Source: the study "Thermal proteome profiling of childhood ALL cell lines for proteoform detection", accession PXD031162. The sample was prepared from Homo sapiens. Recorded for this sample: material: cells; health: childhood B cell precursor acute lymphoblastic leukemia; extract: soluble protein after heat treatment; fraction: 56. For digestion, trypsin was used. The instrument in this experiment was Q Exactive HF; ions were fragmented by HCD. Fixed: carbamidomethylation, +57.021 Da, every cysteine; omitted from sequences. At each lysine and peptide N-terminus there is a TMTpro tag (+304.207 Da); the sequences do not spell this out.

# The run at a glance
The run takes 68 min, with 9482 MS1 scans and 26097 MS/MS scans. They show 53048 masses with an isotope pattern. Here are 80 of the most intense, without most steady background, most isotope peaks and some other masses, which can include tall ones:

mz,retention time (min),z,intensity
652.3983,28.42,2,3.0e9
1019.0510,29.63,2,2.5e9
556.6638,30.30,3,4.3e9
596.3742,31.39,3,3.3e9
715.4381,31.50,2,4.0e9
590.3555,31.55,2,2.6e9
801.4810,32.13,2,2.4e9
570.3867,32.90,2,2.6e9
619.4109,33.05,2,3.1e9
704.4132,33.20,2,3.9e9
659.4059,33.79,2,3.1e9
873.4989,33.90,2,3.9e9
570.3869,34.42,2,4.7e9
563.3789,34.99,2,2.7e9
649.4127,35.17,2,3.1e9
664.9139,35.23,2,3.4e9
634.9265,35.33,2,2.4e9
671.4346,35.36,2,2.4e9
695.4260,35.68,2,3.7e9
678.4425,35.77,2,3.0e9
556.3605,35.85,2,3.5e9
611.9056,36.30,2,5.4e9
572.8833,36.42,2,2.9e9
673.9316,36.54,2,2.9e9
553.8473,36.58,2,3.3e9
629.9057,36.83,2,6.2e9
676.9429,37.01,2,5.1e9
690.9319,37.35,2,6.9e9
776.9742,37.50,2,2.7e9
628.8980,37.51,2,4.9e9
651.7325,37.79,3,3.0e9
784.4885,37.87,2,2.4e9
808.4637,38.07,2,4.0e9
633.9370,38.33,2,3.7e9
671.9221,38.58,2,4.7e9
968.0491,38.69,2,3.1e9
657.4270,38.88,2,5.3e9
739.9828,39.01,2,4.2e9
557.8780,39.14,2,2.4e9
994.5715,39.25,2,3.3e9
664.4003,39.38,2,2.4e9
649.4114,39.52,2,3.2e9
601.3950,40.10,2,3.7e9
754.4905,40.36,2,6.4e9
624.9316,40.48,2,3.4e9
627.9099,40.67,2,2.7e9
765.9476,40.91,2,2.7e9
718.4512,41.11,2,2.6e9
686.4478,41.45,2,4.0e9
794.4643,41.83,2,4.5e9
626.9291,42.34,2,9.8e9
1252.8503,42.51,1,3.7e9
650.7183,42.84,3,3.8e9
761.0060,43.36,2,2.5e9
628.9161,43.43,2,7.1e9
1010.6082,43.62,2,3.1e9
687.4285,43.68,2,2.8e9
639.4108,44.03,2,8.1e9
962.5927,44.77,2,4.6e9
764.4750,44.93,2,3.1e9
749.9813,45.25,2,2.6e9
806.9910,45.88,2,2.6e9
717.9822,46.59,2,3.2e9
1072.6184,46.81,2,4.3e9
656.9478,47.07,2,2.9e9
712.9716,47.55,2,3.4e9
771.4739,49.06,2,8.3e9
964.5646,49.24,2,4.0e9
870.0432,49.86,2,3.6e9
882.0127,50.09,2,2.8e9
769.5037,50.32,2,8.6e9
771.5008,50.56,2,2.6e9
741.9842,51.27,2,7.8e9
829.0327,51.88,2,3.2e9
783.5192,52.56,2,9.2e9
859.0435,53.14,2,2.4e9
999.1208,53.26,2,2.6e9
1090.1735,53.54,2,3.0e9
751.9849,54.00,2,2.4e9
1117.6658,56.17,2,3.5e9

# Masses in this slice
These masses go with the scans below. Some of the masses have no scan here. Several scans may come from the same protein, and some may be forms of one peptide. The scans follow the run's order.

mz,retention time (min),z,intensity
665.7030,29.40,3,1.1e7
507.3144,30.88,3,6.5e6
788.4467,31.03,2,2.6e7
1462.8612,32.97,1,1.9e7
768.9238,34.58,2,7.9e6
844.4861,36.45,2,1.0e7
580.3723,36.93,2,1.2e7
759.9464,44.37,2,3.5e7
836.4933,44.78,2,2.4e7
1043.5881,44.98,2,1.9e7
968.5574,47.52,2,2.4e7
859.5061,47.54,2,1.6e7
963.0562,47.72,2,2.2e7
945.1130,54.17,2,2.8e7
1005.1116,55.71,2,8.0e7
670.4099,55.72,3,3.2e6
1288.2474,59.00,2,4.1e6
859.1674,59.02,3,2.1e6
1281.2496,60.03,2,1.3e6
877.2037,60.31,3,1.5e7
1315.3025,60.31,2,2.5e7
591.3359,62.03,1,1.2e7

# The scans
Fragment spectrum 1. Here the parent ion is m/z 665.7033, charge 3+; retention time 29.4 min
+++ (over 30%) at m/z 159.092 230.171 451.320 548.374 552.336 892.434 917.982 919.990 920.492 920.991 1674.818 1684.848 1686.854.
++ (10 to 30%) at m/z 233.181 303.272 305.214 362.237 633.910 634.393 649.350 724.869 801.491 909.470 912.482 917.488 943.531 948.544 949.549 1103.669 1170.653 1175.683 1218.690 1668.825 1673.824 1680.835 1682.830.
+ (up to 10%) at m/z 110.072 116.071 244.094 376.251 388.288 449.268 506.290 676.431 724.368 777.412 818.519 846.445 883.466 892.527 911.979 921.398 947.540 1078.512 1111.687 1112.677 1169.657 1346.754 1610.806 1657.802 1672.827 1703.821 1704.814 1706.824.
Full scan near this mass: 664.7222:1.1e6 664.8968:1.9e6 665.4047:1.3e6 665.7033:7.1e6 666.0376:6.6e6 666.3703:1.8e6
Sequences that fit:
1. GSGE(+14.02)QDWVNRPK (probable, 90%)
Source protein: Interferon regulatory factor 2-binding protein 2 (IRF2BP2, Q7Z5L9)
Assignments: 892.434 = b6, 548.374 = y2, 552.336 = y6²⁺, 159.092 = Imm-W, 451.320 = y1, 305.214 = cleaved tag, 1103.669 = y6, 649.350 = b4, 801.491 = y4-NH3, 724.869 = b10²⁺ iso1, 362.237 = b1, 1218.690 = y7, 818.519 = y4, 449.268 = b2, 1078.512 = b7, 724.368 = b10²⁺, 506.290 = b3, 1346.754 = y8, 777.412 = b5

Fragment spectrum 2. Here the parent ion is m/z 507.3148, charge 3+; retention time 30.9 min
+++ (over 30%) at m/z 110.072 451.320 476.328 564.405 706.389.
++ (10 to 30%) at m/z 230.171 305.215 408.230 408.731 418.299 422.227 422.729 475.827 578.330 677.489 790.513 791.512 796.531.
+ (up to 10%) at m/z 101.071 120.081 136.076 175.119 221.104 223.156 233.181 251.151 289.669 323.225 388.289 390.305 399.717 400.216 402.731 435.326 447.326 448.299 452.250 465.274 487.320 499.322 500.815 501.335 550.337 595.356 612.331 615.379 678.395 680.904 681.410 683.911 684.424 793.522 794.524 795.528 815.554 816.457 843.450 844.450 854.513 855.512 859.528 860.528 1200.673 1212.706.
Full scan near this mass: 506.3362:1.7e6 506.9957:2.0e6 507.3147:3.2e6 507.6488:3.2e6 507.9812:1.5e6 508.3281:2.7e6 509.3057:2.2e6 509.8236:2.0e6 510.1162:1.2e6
Sequences that fit:
1. LCQHIIK (confident, 99%)
Source protein: RCC1 and BTB domain-containing protein 1 (RCBTB1, Q8NDN9)
Assignments: 110.072 = Imm-H, 564.405 = y2, 451.320 = y1, 706.389 = b3, 418.299 = b1, 578.330 = b2, 305.215 = cleaved tag, 422.227 = b4²⁺, 677.489 = y3, 678.395 = a3, 101.071 = Imm-Q, 223.156 = HI-CO internal, 390.305 = a1, 843.450 = b4, 251.151 = HI internal, 550.337 = a2

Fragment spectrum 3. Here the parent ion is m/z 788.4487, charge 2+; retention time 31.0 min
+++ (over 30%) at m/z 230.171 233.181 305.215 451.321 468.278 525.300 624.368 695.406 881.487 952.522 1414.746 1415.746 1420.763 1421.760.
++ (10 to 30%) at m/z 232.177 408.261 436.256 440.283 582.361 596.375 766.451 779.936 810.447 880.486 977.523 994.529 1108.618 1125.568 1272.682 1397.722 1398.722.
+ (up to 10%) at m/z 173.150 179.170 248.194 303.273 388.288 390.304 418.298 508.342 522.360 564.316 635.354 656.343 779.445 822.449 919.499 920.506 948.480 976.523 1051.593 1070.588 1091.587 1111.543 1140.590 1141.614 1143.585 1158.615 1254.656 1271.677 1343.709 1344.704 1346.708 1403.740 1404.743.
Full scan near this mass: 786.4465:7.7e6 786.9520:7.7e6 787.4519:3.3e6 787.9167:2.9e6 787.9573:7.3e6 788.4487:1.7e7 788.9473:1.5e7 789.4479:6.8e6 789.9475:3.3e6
Sequences that fit:
1. YGVAANNMK (confident, 99%)
Source protein: PHD finger protein 3 (PHF3, Q92576)
Assignments: 451.321 = y1, 624.368 = b3, 468.278 = b1, 305.215 = cleaved tag, 695.406 = b4, 525.300 = b2, 952.522 = y6, 881.487 = y5, 810.447 = y4, 1108.618 = y8, 994.529 = b7, 440.283 = a1, 880.486 = b6, 596.375 = a3, 582.361 = y2, 779.936 = p-NH3²⁺, 1125.568 = b8, 976.523 = b7-H2O, 1091.587 = y8-NH3, 1051.593 = y7, 779.445 = p-H2O²⁺

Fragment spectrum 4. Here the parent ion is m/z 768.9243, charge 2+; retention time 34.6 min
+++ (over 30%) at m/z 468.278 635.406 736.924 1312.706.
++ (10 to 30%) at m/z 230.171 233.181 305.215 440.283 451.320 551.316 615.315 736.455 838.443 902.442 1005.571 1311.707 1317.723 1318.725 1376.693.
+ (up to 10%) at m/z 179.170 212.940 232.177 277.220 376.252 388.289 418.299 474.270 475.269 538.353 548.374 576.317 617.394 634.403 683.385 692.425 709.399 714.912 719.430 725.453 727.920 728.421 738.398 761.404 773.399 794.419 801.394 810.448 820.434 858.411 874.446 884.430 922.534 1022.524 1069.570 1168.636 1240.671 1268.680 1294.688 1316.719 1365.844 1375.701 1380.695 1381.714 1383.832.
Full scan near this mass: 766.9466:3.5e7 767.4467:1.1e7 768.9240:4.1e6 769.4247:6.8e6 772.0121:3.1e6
Sequences that fit:
1. YM(+15.99)WTPSK (confident, 99%)
Source protein: PHD finger protein 3 (PHF3, Q92576)
Assignments: 635.406 = y3, 736.924 = p-CH4SO²⁺, 468.278 = b1, 440.283 = a1, 838.443 = b4-CH4SO, 736.455 = y4, 451.320 = y1, 305.215 = cleaved tag, 551.316 = b2-CH4SO, 902.442 = b4, 1005.571 = y6-CH4SO, 615.315 = b2, 922.534 = y5, 801.394 = b3, 538.353 = y2, 773.399 = a3, 874.446 = a4, 617.394 = y3-H2O, 1069.570 = y6, 1022.524 = b6-CH4SO, 719.430 = y4-NH3, 884.430 = b4-H2O

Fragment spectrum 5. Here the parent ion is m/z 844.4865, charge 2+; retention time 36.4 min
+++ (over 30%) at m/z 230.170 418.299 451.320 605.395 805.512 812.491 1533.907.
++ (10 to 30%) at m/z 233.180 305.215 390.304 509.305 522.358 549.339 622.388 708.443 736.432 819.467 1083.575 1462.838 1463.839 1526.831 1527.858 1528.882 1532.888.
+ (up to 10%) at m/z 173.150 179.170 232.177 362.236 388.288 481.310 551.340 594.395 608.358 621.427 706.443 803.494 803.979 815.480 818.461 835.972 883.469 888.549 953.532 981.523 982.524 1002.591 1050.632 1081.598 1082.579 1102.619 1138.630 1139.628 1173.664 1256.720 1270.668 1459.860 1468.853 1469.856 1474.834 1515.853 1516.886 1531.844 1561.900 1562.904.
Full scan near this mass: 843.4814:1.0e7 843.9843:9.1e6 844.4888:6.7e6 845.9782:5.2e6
Sequences that fit:
1. GFINM(+15.99)PSVAK (confident, 99%)
Source protein: PHD finger protein 3 (PHF3, Q92576)
Assignments: 812.491 = p-CH4SO²⁺, 451.320 = y1, 805.512 = y5, 305.215 = cleaved tag, 522.358 = y2, 736.432 = b4, 509.305 = b2, 819.467 = b5-CH4SO, 622.388 = b3, 362.236 = b1, 481.310 = a2, 883.469 = b5, 1002.591 = y7-CH4SO, 594.395 = a3, 888.549 = y6-CH4SO, 835.972 = p-NH3²⁺, 621.427 = y3, 1173.664 = b9-CH4SO, 1102.619 = b8-CH4SO

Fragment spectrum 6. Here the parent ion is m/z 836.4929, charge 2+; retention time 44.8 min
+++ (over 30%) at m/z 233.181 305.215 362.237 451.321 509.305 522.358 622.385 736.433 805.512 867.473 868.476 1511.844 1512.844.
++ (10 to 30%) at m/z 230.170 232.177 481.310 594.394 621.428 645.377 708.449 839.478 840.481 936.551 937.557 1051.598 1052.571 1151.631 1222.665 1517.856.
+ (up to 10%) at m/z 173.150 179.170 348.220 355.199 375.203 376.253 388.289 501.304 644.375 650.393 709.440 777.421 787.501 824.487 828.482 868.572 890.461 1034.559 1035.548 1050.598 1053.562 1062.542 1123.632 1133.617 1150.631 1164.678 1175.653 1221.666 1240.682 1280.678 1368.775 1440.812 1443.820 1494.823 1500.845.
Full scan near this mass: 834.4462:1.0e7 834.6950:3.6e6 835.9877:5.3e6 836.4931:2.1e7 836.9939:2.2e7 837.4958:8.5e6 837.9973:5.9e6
Against scan 5, this peptide measures about 15.99 Da lighter. Recurring here: that scan's b1, b2, b3, b4, y1, y2, y3 and y5. Shifted by that mass: that scan's b5 to 867.473.
Sequences that fit:
1. GFINMPSVAK (confident, 99%)
Source protein: PHD finger protein 3 (PHF3, Q92576)
Assignments: 805.512 = y5, 736.433 = b4, 509.305 = b2, 451.321 = y1, 522.358 = y2, 867.473 = b5, 362.237 = b1, 622.385 = b3, 305.215 = cleaved tag, 481.310 = a2, 621.428 = y3, 594.394 = a3, 839.478 = a5, 936.551 = y6, 1050.598 = y7, 1150.631 = b8, 375.203 = FIN internal, 1221.666 = b9, 787.501 = y5-H2O, 355.199 = PSVA internal

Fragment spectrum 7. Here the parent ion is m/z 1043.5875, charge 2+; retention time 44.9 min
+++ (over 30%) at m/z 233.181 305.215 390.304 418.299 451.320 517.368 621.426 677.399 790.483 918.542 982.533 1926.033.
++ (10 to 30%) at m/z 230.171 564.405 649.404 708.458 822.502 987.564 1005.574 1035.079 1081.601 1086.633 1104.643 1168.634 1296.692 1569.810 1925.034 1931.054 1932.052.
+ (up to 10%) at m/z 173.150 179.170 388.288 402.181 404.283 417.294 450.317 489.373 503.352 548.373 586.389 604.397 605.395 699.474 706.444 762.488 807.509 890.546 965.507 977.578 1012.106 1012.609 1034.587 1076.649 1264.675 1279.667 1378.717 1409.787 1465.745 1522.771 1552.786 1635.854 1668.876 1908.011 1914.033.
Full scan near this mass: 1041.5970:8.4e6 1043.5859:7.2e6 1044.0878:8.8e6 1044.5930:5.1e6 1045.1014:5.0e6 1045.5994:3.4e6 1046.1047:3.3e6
Sequences that fit:
1. LVCLQSVCNSGLK (confident, 99%)
Source protein: Vacuolar protein sorting-associated protein 33A (VPS33A, Q96AX1)
Assignments: 418.299 = b1, 451.320 = y1, 517.368 = b2, 982.533 = y6, 677.399 = b3, 918.542 = b5, 305.215 = cleaved tag, 621.426 = y3, 790.483 = b4, 390.304 = a1, 1168.634 = y8, 708.458 = y4, 1005.574 = b6, 822.502 = y5, 1086.633 = b7-H2O, 1035.079 = p-NH3²⁺, 564.405 = y2, 1296.692 = y9, 1081.601 = y7, 1104.643 = b7, 1569.810 = y11, 987.564 = b6-H2O, 649.404 = a3, 762.488 = a4, 1668.876 = y12, 1378.717 = b9, 1264.675 = b8, 1409.787 = y10, 1635.854 = b12, 489.373 = a2, 1279.667 = y9-NH3, 890.546 = a5, 965.507 = y6-NH3, 1076.649 = a7, 1465.745 = b10, 1522.771 = b11, 604.397 = y3-NH3, 402.181 = CLQ internal, 1034.587 = p-H2O²⁺, 977.578 = a6, 1552.786 = y11-NH3

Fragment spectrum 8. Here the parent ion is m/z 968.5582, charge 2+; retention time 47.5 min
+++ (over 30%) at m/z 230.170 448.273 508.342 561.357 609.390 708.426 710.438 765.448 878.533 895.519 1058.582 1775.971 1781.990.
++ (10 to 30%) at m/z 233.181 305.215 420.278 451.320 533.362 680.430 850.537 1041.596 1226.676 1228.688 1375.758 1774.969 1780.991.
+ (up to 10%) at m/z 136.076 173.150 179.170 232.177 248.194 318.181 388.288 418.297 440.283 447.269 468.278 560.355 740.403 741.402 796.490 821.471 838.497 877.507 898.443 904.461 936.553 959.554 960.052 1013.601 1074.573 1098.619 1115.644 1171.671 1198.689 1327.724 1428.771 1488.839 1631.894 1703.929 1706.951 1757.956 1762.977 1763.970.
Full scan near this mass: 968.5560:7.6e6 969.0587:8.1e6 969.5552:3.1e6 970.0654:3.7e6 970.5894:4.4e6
Sequences that fit:
1. E(+14.02)IFGLYGQTTGK (probable, 90%)
Source protein: Small COPII coat GTPase SAR1A (SAR1A, Q9NR31)
Assignments: 448.273 = b1, 561.357 = b2, 895.519 = y6, 765.448 = b4, 878.533 = b5, 508.342 = y2, 710.438 = y4, 708.426 = b3, 1058.582 = y7, 609.390 = y3, 305.215 = cleaved tag, 451.320 = y1, 1041.596 = b6, 1228.688 = y9, 420.278 = a1, 1375.758 = y10, 850.537 = a5, 533.362 = a2, 1226.676 = b8, 680.430 = a3, 1098.619 = b7, 838.497 = y5, 1013.601 = a6, 1488.839 = y11, 1327.724 = b9, 1171.671 = y8, 960.052 = p-NH3²⁺, 821.471 = y5-NH3, 959.554 = p-H2O²⁺, 318.181 = IFG internal, 136.076 = Imm-Y, 1198.689 = a8, 877.507 = y6-H2O, 1428.771 = b10

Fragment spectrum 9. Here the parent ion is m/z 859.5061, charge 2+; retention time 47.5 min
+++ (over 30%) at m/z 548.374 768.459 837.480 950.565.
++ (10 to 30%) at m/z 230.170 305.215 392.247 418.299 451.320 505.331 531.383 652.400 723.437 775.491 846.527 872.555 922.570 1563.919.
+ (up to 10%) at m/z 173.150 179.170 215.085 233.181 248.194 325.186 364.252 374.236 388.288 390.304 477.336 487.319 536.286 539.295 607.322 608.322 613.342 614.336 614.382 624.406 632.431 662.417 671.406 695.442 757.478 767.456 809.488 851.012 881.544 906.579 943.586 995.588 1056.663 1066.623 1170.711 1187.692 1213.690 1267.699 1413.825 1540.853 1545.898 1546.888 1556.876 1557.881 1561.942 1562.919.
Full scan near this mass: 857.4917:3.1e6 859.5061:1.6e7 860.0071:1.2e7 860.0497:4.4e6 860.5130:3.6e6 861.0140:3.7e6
Sequences that fit:
1. SLFANIPGYK (probable, 90%)
Source protein: Ubiquitin-like modifier-activating enzyme ATG7 (ATG7, O95352)
Assignments: 768.459 = y4, 837.480 = b5, 950.565 = b6, 451.320 = y1, 652.400 = b3, 392.247 = b1, 723.437 = b4, 505.331 = b2, 305.215 = cleaved tag, 922.570 = a6, 881.544 = y5, 809.488 = a5, 671.406 = y3, 624.406 = a3, 477.336 = a2, 1066.623 = y7, 614.382 = y2, 995.588 = y6, 487.319 = b2-H2O, 364.252 = a1, 1213.690 = y8, 325.186 = NIP internal, 695.442 = a4, 1267.699 = b9

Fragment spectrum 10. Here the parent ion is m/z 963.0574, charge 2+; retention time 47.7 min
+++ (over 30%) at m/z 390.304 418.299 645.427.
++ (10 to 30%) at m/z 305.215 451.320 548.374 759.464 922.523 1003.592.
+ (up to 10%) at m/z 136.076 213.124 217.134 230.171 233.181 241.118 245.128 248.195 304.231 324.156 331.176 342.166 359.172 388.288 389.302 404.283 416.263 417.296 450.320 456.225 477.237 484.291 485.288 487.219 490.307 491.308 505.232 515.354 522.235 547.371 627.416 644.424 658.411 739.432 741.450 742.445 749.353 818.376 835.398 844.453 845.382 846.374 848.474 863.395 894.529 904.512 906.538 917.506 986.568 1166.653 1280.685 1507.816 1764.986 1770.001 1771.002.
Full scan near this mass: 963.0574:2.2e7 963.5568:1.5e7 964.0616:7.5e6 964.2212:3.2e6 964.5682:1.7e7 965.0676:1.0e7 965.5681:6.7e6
Sequences that fit:
1. IPE(+14.02)TYPFNPPK (probable, 90%)
Source protein: Ubiquitin-conjugating enzyme E2 K (UBE2K, P61086)
Assignments: 418.299 = b1, 645.427 = y3, 390.304 = a1, 451.320 = y1, 548.374 = y2, 305.215 = cleaved tag, 1003.592 = y6, 759.464 = b4, 922.523 = b5, 359.172 = PFN internal, 658.411 = b3, 1280.685 = b8, 342.166 = PE(+14.02)T internal, 1507.816 = y10, 627.416 = y3-H2O, 1166.653 = b7, 505.232 = PE(+14.02)TY internal, 904.512 = b5-H2O, 324.156 = PE(+14.02)T-H2O internal, 742.445 = y4-NH3, 894.529 = a5, 241.118 = PE(+14.02) internal, 741.450 = b4-H2O, 245.128 = PF internal, 749.353 = PE(+14.02)TYPF internal, 213.124 = PE(+14.02)-CO internal, 136.076 = Imm-Y, 456.225 = PFNP internal, 522.235 = YPFN internal, 217.134 = PF-CO internal, 906.538 = y5, 515.354 = b2, 986.568 = y6-NH3

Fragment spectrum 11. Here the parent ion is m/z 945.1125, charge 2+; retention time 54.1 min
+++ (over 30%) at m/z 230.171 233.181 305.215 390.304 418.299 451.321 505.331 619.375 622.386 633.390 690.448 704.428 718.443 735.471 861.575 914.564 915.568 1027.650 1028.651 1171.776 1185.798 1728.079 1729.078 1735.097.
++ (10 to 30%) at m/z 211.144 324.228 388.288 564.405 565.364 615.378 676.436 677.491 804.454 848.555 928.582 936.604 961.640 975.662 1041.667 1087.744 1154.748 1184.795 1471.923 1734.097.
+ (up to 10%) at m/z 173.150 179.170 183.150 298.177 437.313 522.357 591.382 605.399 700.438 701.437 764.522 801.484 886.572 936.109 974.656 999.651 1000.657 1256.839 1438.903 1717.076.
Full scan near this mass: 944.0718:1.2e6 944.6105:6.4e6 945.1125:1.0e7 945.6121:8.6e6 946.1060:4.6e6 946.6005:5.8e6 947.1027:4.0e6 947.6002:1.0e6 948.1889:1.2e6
Sequences that fit:
1. ISNVPILILGNK (confident, 99%)
Source protein: Small COPII coat GTPase SAR1A (SAR1A, Q9NR31)
Assignments: 451.321 = y1, 418.299 = b1, 718.443 = b4, 619.375 = b3, 1171.776 = y8, 305.215 = cleaved tag, 622.386 = y3, 735.471 = y4, 505.331 = b2, 690.448 = a4, 390.304 = a1, 928.582 = b6, 1154.748 = b8, 1041.667 = b7, 848.555 = y5, 961.640 = y6, 324.228 = PIL internal, 936.604 = p-NH3²⁺, 211.144 = PI internal, 1471.923 = y11, 565.364 = y2, 437.313 = PILI internal, 591.382 = a3, 936.109 = p-H2O²⁺, 700.438 = b4-H2O, 183.150 = PI-CO internal, 1438.903 = b11

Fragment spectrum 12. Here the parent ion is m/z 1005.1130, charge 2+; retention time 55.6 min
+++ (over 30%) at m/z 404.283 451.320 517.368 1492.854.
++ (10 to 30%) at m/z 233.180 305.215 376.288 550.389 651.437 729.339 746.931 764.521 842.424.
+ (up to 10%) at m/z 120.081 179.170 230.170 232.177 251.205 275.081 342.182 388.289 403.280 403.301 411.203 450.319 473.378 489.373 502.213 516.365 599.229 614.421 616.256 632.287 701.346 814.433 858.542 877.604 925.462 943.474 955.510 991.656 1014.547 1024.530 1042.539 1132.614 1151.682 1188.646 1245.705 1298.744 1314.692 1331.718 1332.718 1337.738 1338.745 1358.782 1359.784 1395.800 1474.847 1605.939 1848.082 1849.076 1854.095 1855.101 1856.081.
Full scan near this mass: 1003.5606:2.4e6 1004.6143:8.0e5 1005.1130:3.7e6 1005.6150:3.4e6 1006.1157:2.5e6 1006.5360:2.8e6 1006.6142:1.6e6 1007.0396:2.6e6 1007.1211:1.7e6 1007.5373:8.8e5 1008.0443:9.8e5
Sequences that fit:
1. VIPPFCNLLTVK (confident, 99%)
Source protein: Importin subunit alpha-3 (KPNA4, O00629)
Assignments: 404.283 = b1, 517.368 = b2, 1492.854 = y10, 451.320 = y1, 746.931 = y10²⁺, 376.288 = a1, 651.437 = y3, 305.215 = cleaved tag, 550.389 = y2, 764.521 = y4, 729.339 = PPFCNL internal, 489.373 = a2, 1395.800 = y9, 616.256 = PPFCN internal, 502.213 = PPFC internal, 1605.939 = y11, 1474.847 = y10-H2O, 991.656 = y6, 1151.682 = y7, 877.604 = y5, 1245.705 = b8, 342.182 = PPF internal, 614.421 = b3, 858.542 = b5, 1132.614 = b7, 632.287 = PFCNL internal, 1298.744 = y8, 1359.784 = b9 iso1, 1358.782 = b9, 120.081 = Imm-F, 275.081 = CN internal

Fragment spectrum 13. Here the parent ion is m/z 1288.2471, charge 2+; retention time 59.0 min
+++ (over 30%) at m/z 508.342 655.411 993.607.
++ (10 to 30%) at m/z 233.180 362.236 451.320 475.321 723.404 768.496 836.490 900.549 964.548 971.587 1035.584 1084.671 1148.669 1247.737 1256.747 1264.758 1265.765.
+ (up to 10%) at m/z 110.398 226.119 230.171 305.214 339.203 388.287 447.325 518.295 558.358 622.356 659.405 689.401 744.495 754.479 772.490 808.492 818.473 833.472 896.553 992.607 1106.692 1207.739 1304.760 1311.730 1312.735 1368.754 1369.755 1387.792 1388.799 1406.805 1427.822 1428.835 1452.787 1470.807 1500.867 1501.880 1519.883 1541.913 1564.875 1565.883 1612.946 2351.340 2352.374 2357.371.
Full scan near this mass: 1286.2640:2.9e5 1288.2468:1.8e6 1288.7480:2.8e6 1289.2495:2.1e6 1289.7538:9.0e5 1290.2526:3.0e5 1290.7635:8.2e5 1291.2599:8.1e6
Sequences that fit:
1. GLM(+15.99)TLQALYGTIPQIFGK (confident, 99%)
Source protein: Vacuolar protein sorting-associated protein 33A (VPS33A, Q96AX1)
Assignments: 993.607 = y6, 655.411 = y3, 508.342 = y2, 451.320 = y1, 1035.584 = b7, 971.587 = b7-CH4SO, 475.321 = b2, 964.548 = b6, 900.549 = b6-CH4SO, 768.496 = y4, 1084.671 = b8-CH4SO, 1148.669 = b8, 836.490 = b5, 723.404 = b4, 1265.765 = y9 iso1, 1247.737 = y9-NH3, 362.236 = b1, 1264.758 = y9, 226.119 = PQ internal, 772.490 = b5-CH4SO, 622.356 = b3, 305.214 = cleaved tag, 558.358 = b3-CH4SO, 659.405 = b4-CH4SO, 1312.735 = b9 iso1, 1106.692 = y7, 339.203 = IPQ internal, 447.325 = a2, 1428.835 = y10 iso1, 1565.883 = b12-H2O iso1, 1311.730 = b9, 1427.822 = y10, 1452.787 = b11-NH3, 808.492 = a5, 1304.760 = b10-CH4SO, 1369.755 = b10 iso1, 1368.754 = b10, 1564.875 = b12-H2O, 1207.739 = y8, 896.553 = y5, 818.473 = b5-H2O

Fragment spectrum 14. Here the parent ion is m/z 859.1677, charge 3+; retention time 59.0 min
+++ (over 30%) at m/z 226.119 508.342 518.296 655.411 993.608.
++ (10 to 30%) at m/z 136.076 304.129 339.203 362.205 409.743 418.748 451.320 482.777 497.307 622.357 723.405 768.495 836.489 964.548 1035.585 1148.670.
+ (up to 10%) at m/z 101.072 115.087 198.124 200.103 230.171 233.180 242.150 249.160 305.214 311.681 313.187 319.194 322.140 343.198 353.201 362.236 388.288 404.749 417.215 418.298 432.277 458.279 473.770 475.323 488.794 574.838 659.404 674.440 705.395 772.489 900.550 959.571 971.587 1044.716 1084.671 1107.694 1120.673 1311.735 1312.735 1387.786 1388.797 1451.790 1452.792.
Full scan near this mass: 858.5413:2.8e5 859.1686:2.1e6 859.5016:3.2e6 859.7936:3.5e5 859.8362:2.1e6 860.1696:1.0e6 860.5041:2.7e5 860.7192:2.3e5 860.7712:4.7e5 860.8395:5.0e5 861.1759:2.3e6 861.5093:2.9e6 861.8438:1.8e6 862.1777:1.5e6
Same neutral mass as scan 13, at another charge and at about the same time. The peaks in common include that scan's b7, b8, b9, y1, y2, y3, y4 and y6.
Sequences that fit:
1. GLM(+15.99)TLQALYGTIPQIFGK (confident, 99%)
Source protein: Vacuolar protein sorting-associated protein 33A (VPS33A, Q96AX1)
Assignments: 993.608 = y6, 655.411 = y3, 226.119 = PQ internal, 508.342 = y2, 1035.585 = b7, 723.405 = b4, 836.489 = b5, 768.495 = y4, 451.320 = y1, 339.203 = IPQ internal, 136.076 = Imm-Y, 1148.670 = b8, 304.129 = YGT-H2O internal, 964.548 = b6, 622.357 = b3, 497.307 = y6²⁺, 200.103 = QA internal, 705.395 = b4-H2O, 1452.792 = b11-H2O iso1, 971.587 = b7-CH4SO, 305.214 = cleaved tag, 1084.671 = b8-CH4SO, 101.072 = Imm-Q, 242.150 = LQ internal, 475.323 = b2, 198.124 = PQ-CO internal, 900.550 = b6-CH4SO, 313.187 = LQA internal, 1451.790 = b11-H2O, 488.794 = y6-NH3²⁺, 1312.735 = b9 iso1, 772.489 = b5-CH4SO, 1311.735 = b9, 362.236 = b1, 343.198 = TLQ internal, 322.140 = YGT internal, 659.404 = b4-CH4SO, 1120.673 = a8

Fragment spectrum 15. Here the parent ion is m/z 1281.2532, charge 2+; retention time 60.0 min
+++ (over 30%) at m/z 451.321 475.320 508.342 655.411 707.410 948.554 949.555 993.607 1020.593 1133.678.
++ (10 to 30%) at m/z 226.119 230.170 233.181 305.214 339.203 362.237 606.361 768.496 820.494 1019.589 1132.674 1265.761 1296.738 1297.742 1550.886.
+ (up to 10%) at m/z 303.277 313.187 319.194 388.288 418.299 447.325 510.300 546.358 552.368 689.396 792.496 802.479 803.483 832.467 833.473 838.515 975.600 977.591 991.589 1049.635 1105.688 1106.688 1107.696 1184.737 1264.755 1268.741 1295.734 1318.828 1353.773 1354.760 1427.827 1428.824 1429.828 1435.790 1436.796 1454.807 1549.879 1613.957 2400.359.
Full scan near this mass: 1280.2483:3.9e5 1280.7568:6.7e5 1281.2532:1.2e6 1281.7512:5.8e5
Sequences that fit:
1. GLMTLQALYGTIPQIFGK with an M+2 precursor (confident, 99%)
Source protein: Vacuolar protein sorting-associated protein 33A (VPS33A, Q96AX1)
Assignments: 993.607 = y6, 508.342 = y2, 1020.593 = b7 iso1, 655.411 = y3, 1133.678 = b8 iso1, 451.321 = y1, 949.555 = b6 iso1, 475.320 = b2, 948.554 = b6, 707.410 = b4, 1019.589 = b7, 606.361 = b3, 820.494 = b5, 1132.674 = b8, 362.237 = b1, 305.214 = cleaved tag, 768.496 = y4, 1265.761 = y9 iso1, 339.203 = IPQ internal, 226.119 = PQ internal, 1297.742 = b9 iso2, 1296.738 = b9 iso1, 447.325 = a2, 1429.828 = y10 iso2, 1264.755 = y9, 1107.696 = y7 iso1, 1436.796 = b11-H2O iso1, 1295.734 = b9, 1106.688 = y7, 689.396 = b4-H2O, 803.483 = b5-H2O iso1, 1435.790 = b11-H2O, 802.479 = b5-H2O, 1428.824 = y10 iso1, 991.589 = a7, 792.496 = a5, 1427.827 = y10, 313.187 = LQA internal

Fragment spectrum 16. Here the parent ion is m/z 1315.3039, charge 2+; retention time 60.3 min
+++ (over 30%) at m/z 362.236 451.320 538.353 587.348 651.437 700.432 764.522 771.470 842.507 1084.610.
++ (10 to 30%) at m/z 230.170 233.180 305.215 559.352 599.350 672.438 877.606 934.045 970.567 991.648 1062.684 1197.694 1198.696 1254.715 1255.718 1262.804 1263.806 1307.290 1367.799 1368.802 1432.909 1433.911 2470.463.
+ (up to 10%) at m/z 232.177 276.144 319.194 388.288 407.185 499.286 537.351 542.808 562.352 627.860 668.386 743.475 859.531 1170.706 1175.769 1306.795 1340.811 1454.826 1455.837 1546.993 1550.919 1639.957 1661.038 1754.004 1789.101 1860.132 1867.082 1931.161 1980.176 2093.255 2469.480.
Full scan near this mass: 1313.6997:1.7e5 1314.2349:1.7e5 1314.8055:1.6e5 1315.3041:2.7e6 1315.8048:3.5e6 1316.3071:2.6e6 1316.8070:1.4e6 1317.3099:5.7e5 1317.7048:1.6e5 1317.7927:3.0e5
Sequences that fit:
1. GPQLAAQNLGISLANLLLSK (confident, 99%)
Source protein: Porphobilinogen deaminase (HMBS, P08397)
Assignments: 538.353 = y2, 771.470 = b5, 651.437 = y3, 451.320 = y1, 700.432 = b4, 587.348 = b3, 842.507 = b6, 362.236 = b1, 764.522 = y4, 1084.610 = b8, 970.567 = b7, 1198.696 = b9 iso1, 1263.806 = y9 iso1, 1197.694 = b9, 1262.804 = y9, 672.438 = a4, 305.215 = cleaved tag, 1433.911 = y11 iso1, 1368.802 = b11 iso1, 991.648 = y6, 1255.718 = b10 iso1, 1367.799 = b11, 1062.684 = y7, 1432.909 = y11, 1254.715 = b10, 877.606 = y5, 559.352 = a3, 1455.837 = b12 iso1, 1175.769 = y8, 1306.795 = p-NH3²⁺, 743.475 = a5, 1454.826 = b12

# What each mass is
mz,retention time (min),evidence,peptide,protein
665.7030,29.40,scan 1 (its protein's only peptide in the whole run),GSGE(+14.02)QDWVNRPK,IRF2BP2 (rests on one peptide)
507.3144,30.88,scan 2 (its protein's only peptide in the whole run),LCQHIIK,RCBTB1 (rests on one peptide)
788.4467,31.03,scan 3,YGVAANNMK,PHF3
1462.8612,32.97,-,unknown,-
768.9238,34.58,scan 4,YM(+15.99)WTPSK,PHF3
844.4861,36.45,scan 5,GFINM(+15.99)PSVAK,PHF3
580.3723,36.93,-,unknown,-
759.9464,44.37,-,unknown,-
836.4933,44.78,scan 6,GFINMPSVAK,PHF3
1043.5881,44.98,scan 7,LVCLQSVCNSGLK,VPS33A
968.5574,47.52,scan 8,E(+14.02)IFGLYGQTTGK,SAR1A
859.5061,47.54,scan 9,SLFANIPGYK,ATG7
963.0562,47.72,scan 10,IPE(+14.02)TYPFNPPK,UBE2K
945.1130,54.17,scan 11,ISNVPILILGNK,SAR1A
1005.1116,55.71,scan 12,VIPPFCNLLTVK,KPNA4
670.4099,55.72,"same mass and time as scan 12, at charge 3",VIPPFCNLLTVK,KPNA4
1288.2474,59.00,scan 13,GLM(+15.99)TLQALYGTIPQIFGK,VPS33A
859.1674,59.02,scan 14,GLM(+15.99)TLQALYGTIPQIFGK,VPS33A
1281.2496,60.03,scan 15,GLMTLQALYGTIPQIFGK with an M+2 precursor,VPS33A
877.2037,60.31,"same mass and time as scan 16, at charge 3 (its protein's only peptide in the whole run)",GPQLAAQNLGISLANLLLSK,HMBS (rests on one peptide)
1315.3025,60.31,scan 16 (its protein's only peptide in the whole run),GPQLAAQNLGISLANLLLSK,HMBS (rests on one peptide)
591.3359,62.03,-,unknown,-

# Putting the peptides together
- Scans 3, 4, 5 and 6: 3 peptides of PHD finger protein 3 (PHF3, Q92576). These scans cover residues 712-718, 1211-1220 and 1298-1306 of its 2039 residues.
- Scans 7, 13, 14 and 15: 2 peptides of Vacuolar protein sorting-associated protein 33A (VPS33A, Q96AX1). These scans cover residues 178-195 and 409-421 of its 596 residues.
- Scans 8 and 11: 2 peptides of Small COPII coat GTPase SAR1A (SAR1A, Q9NR31). These scans cover residues 124-135 and 149-160 of its 198 residues.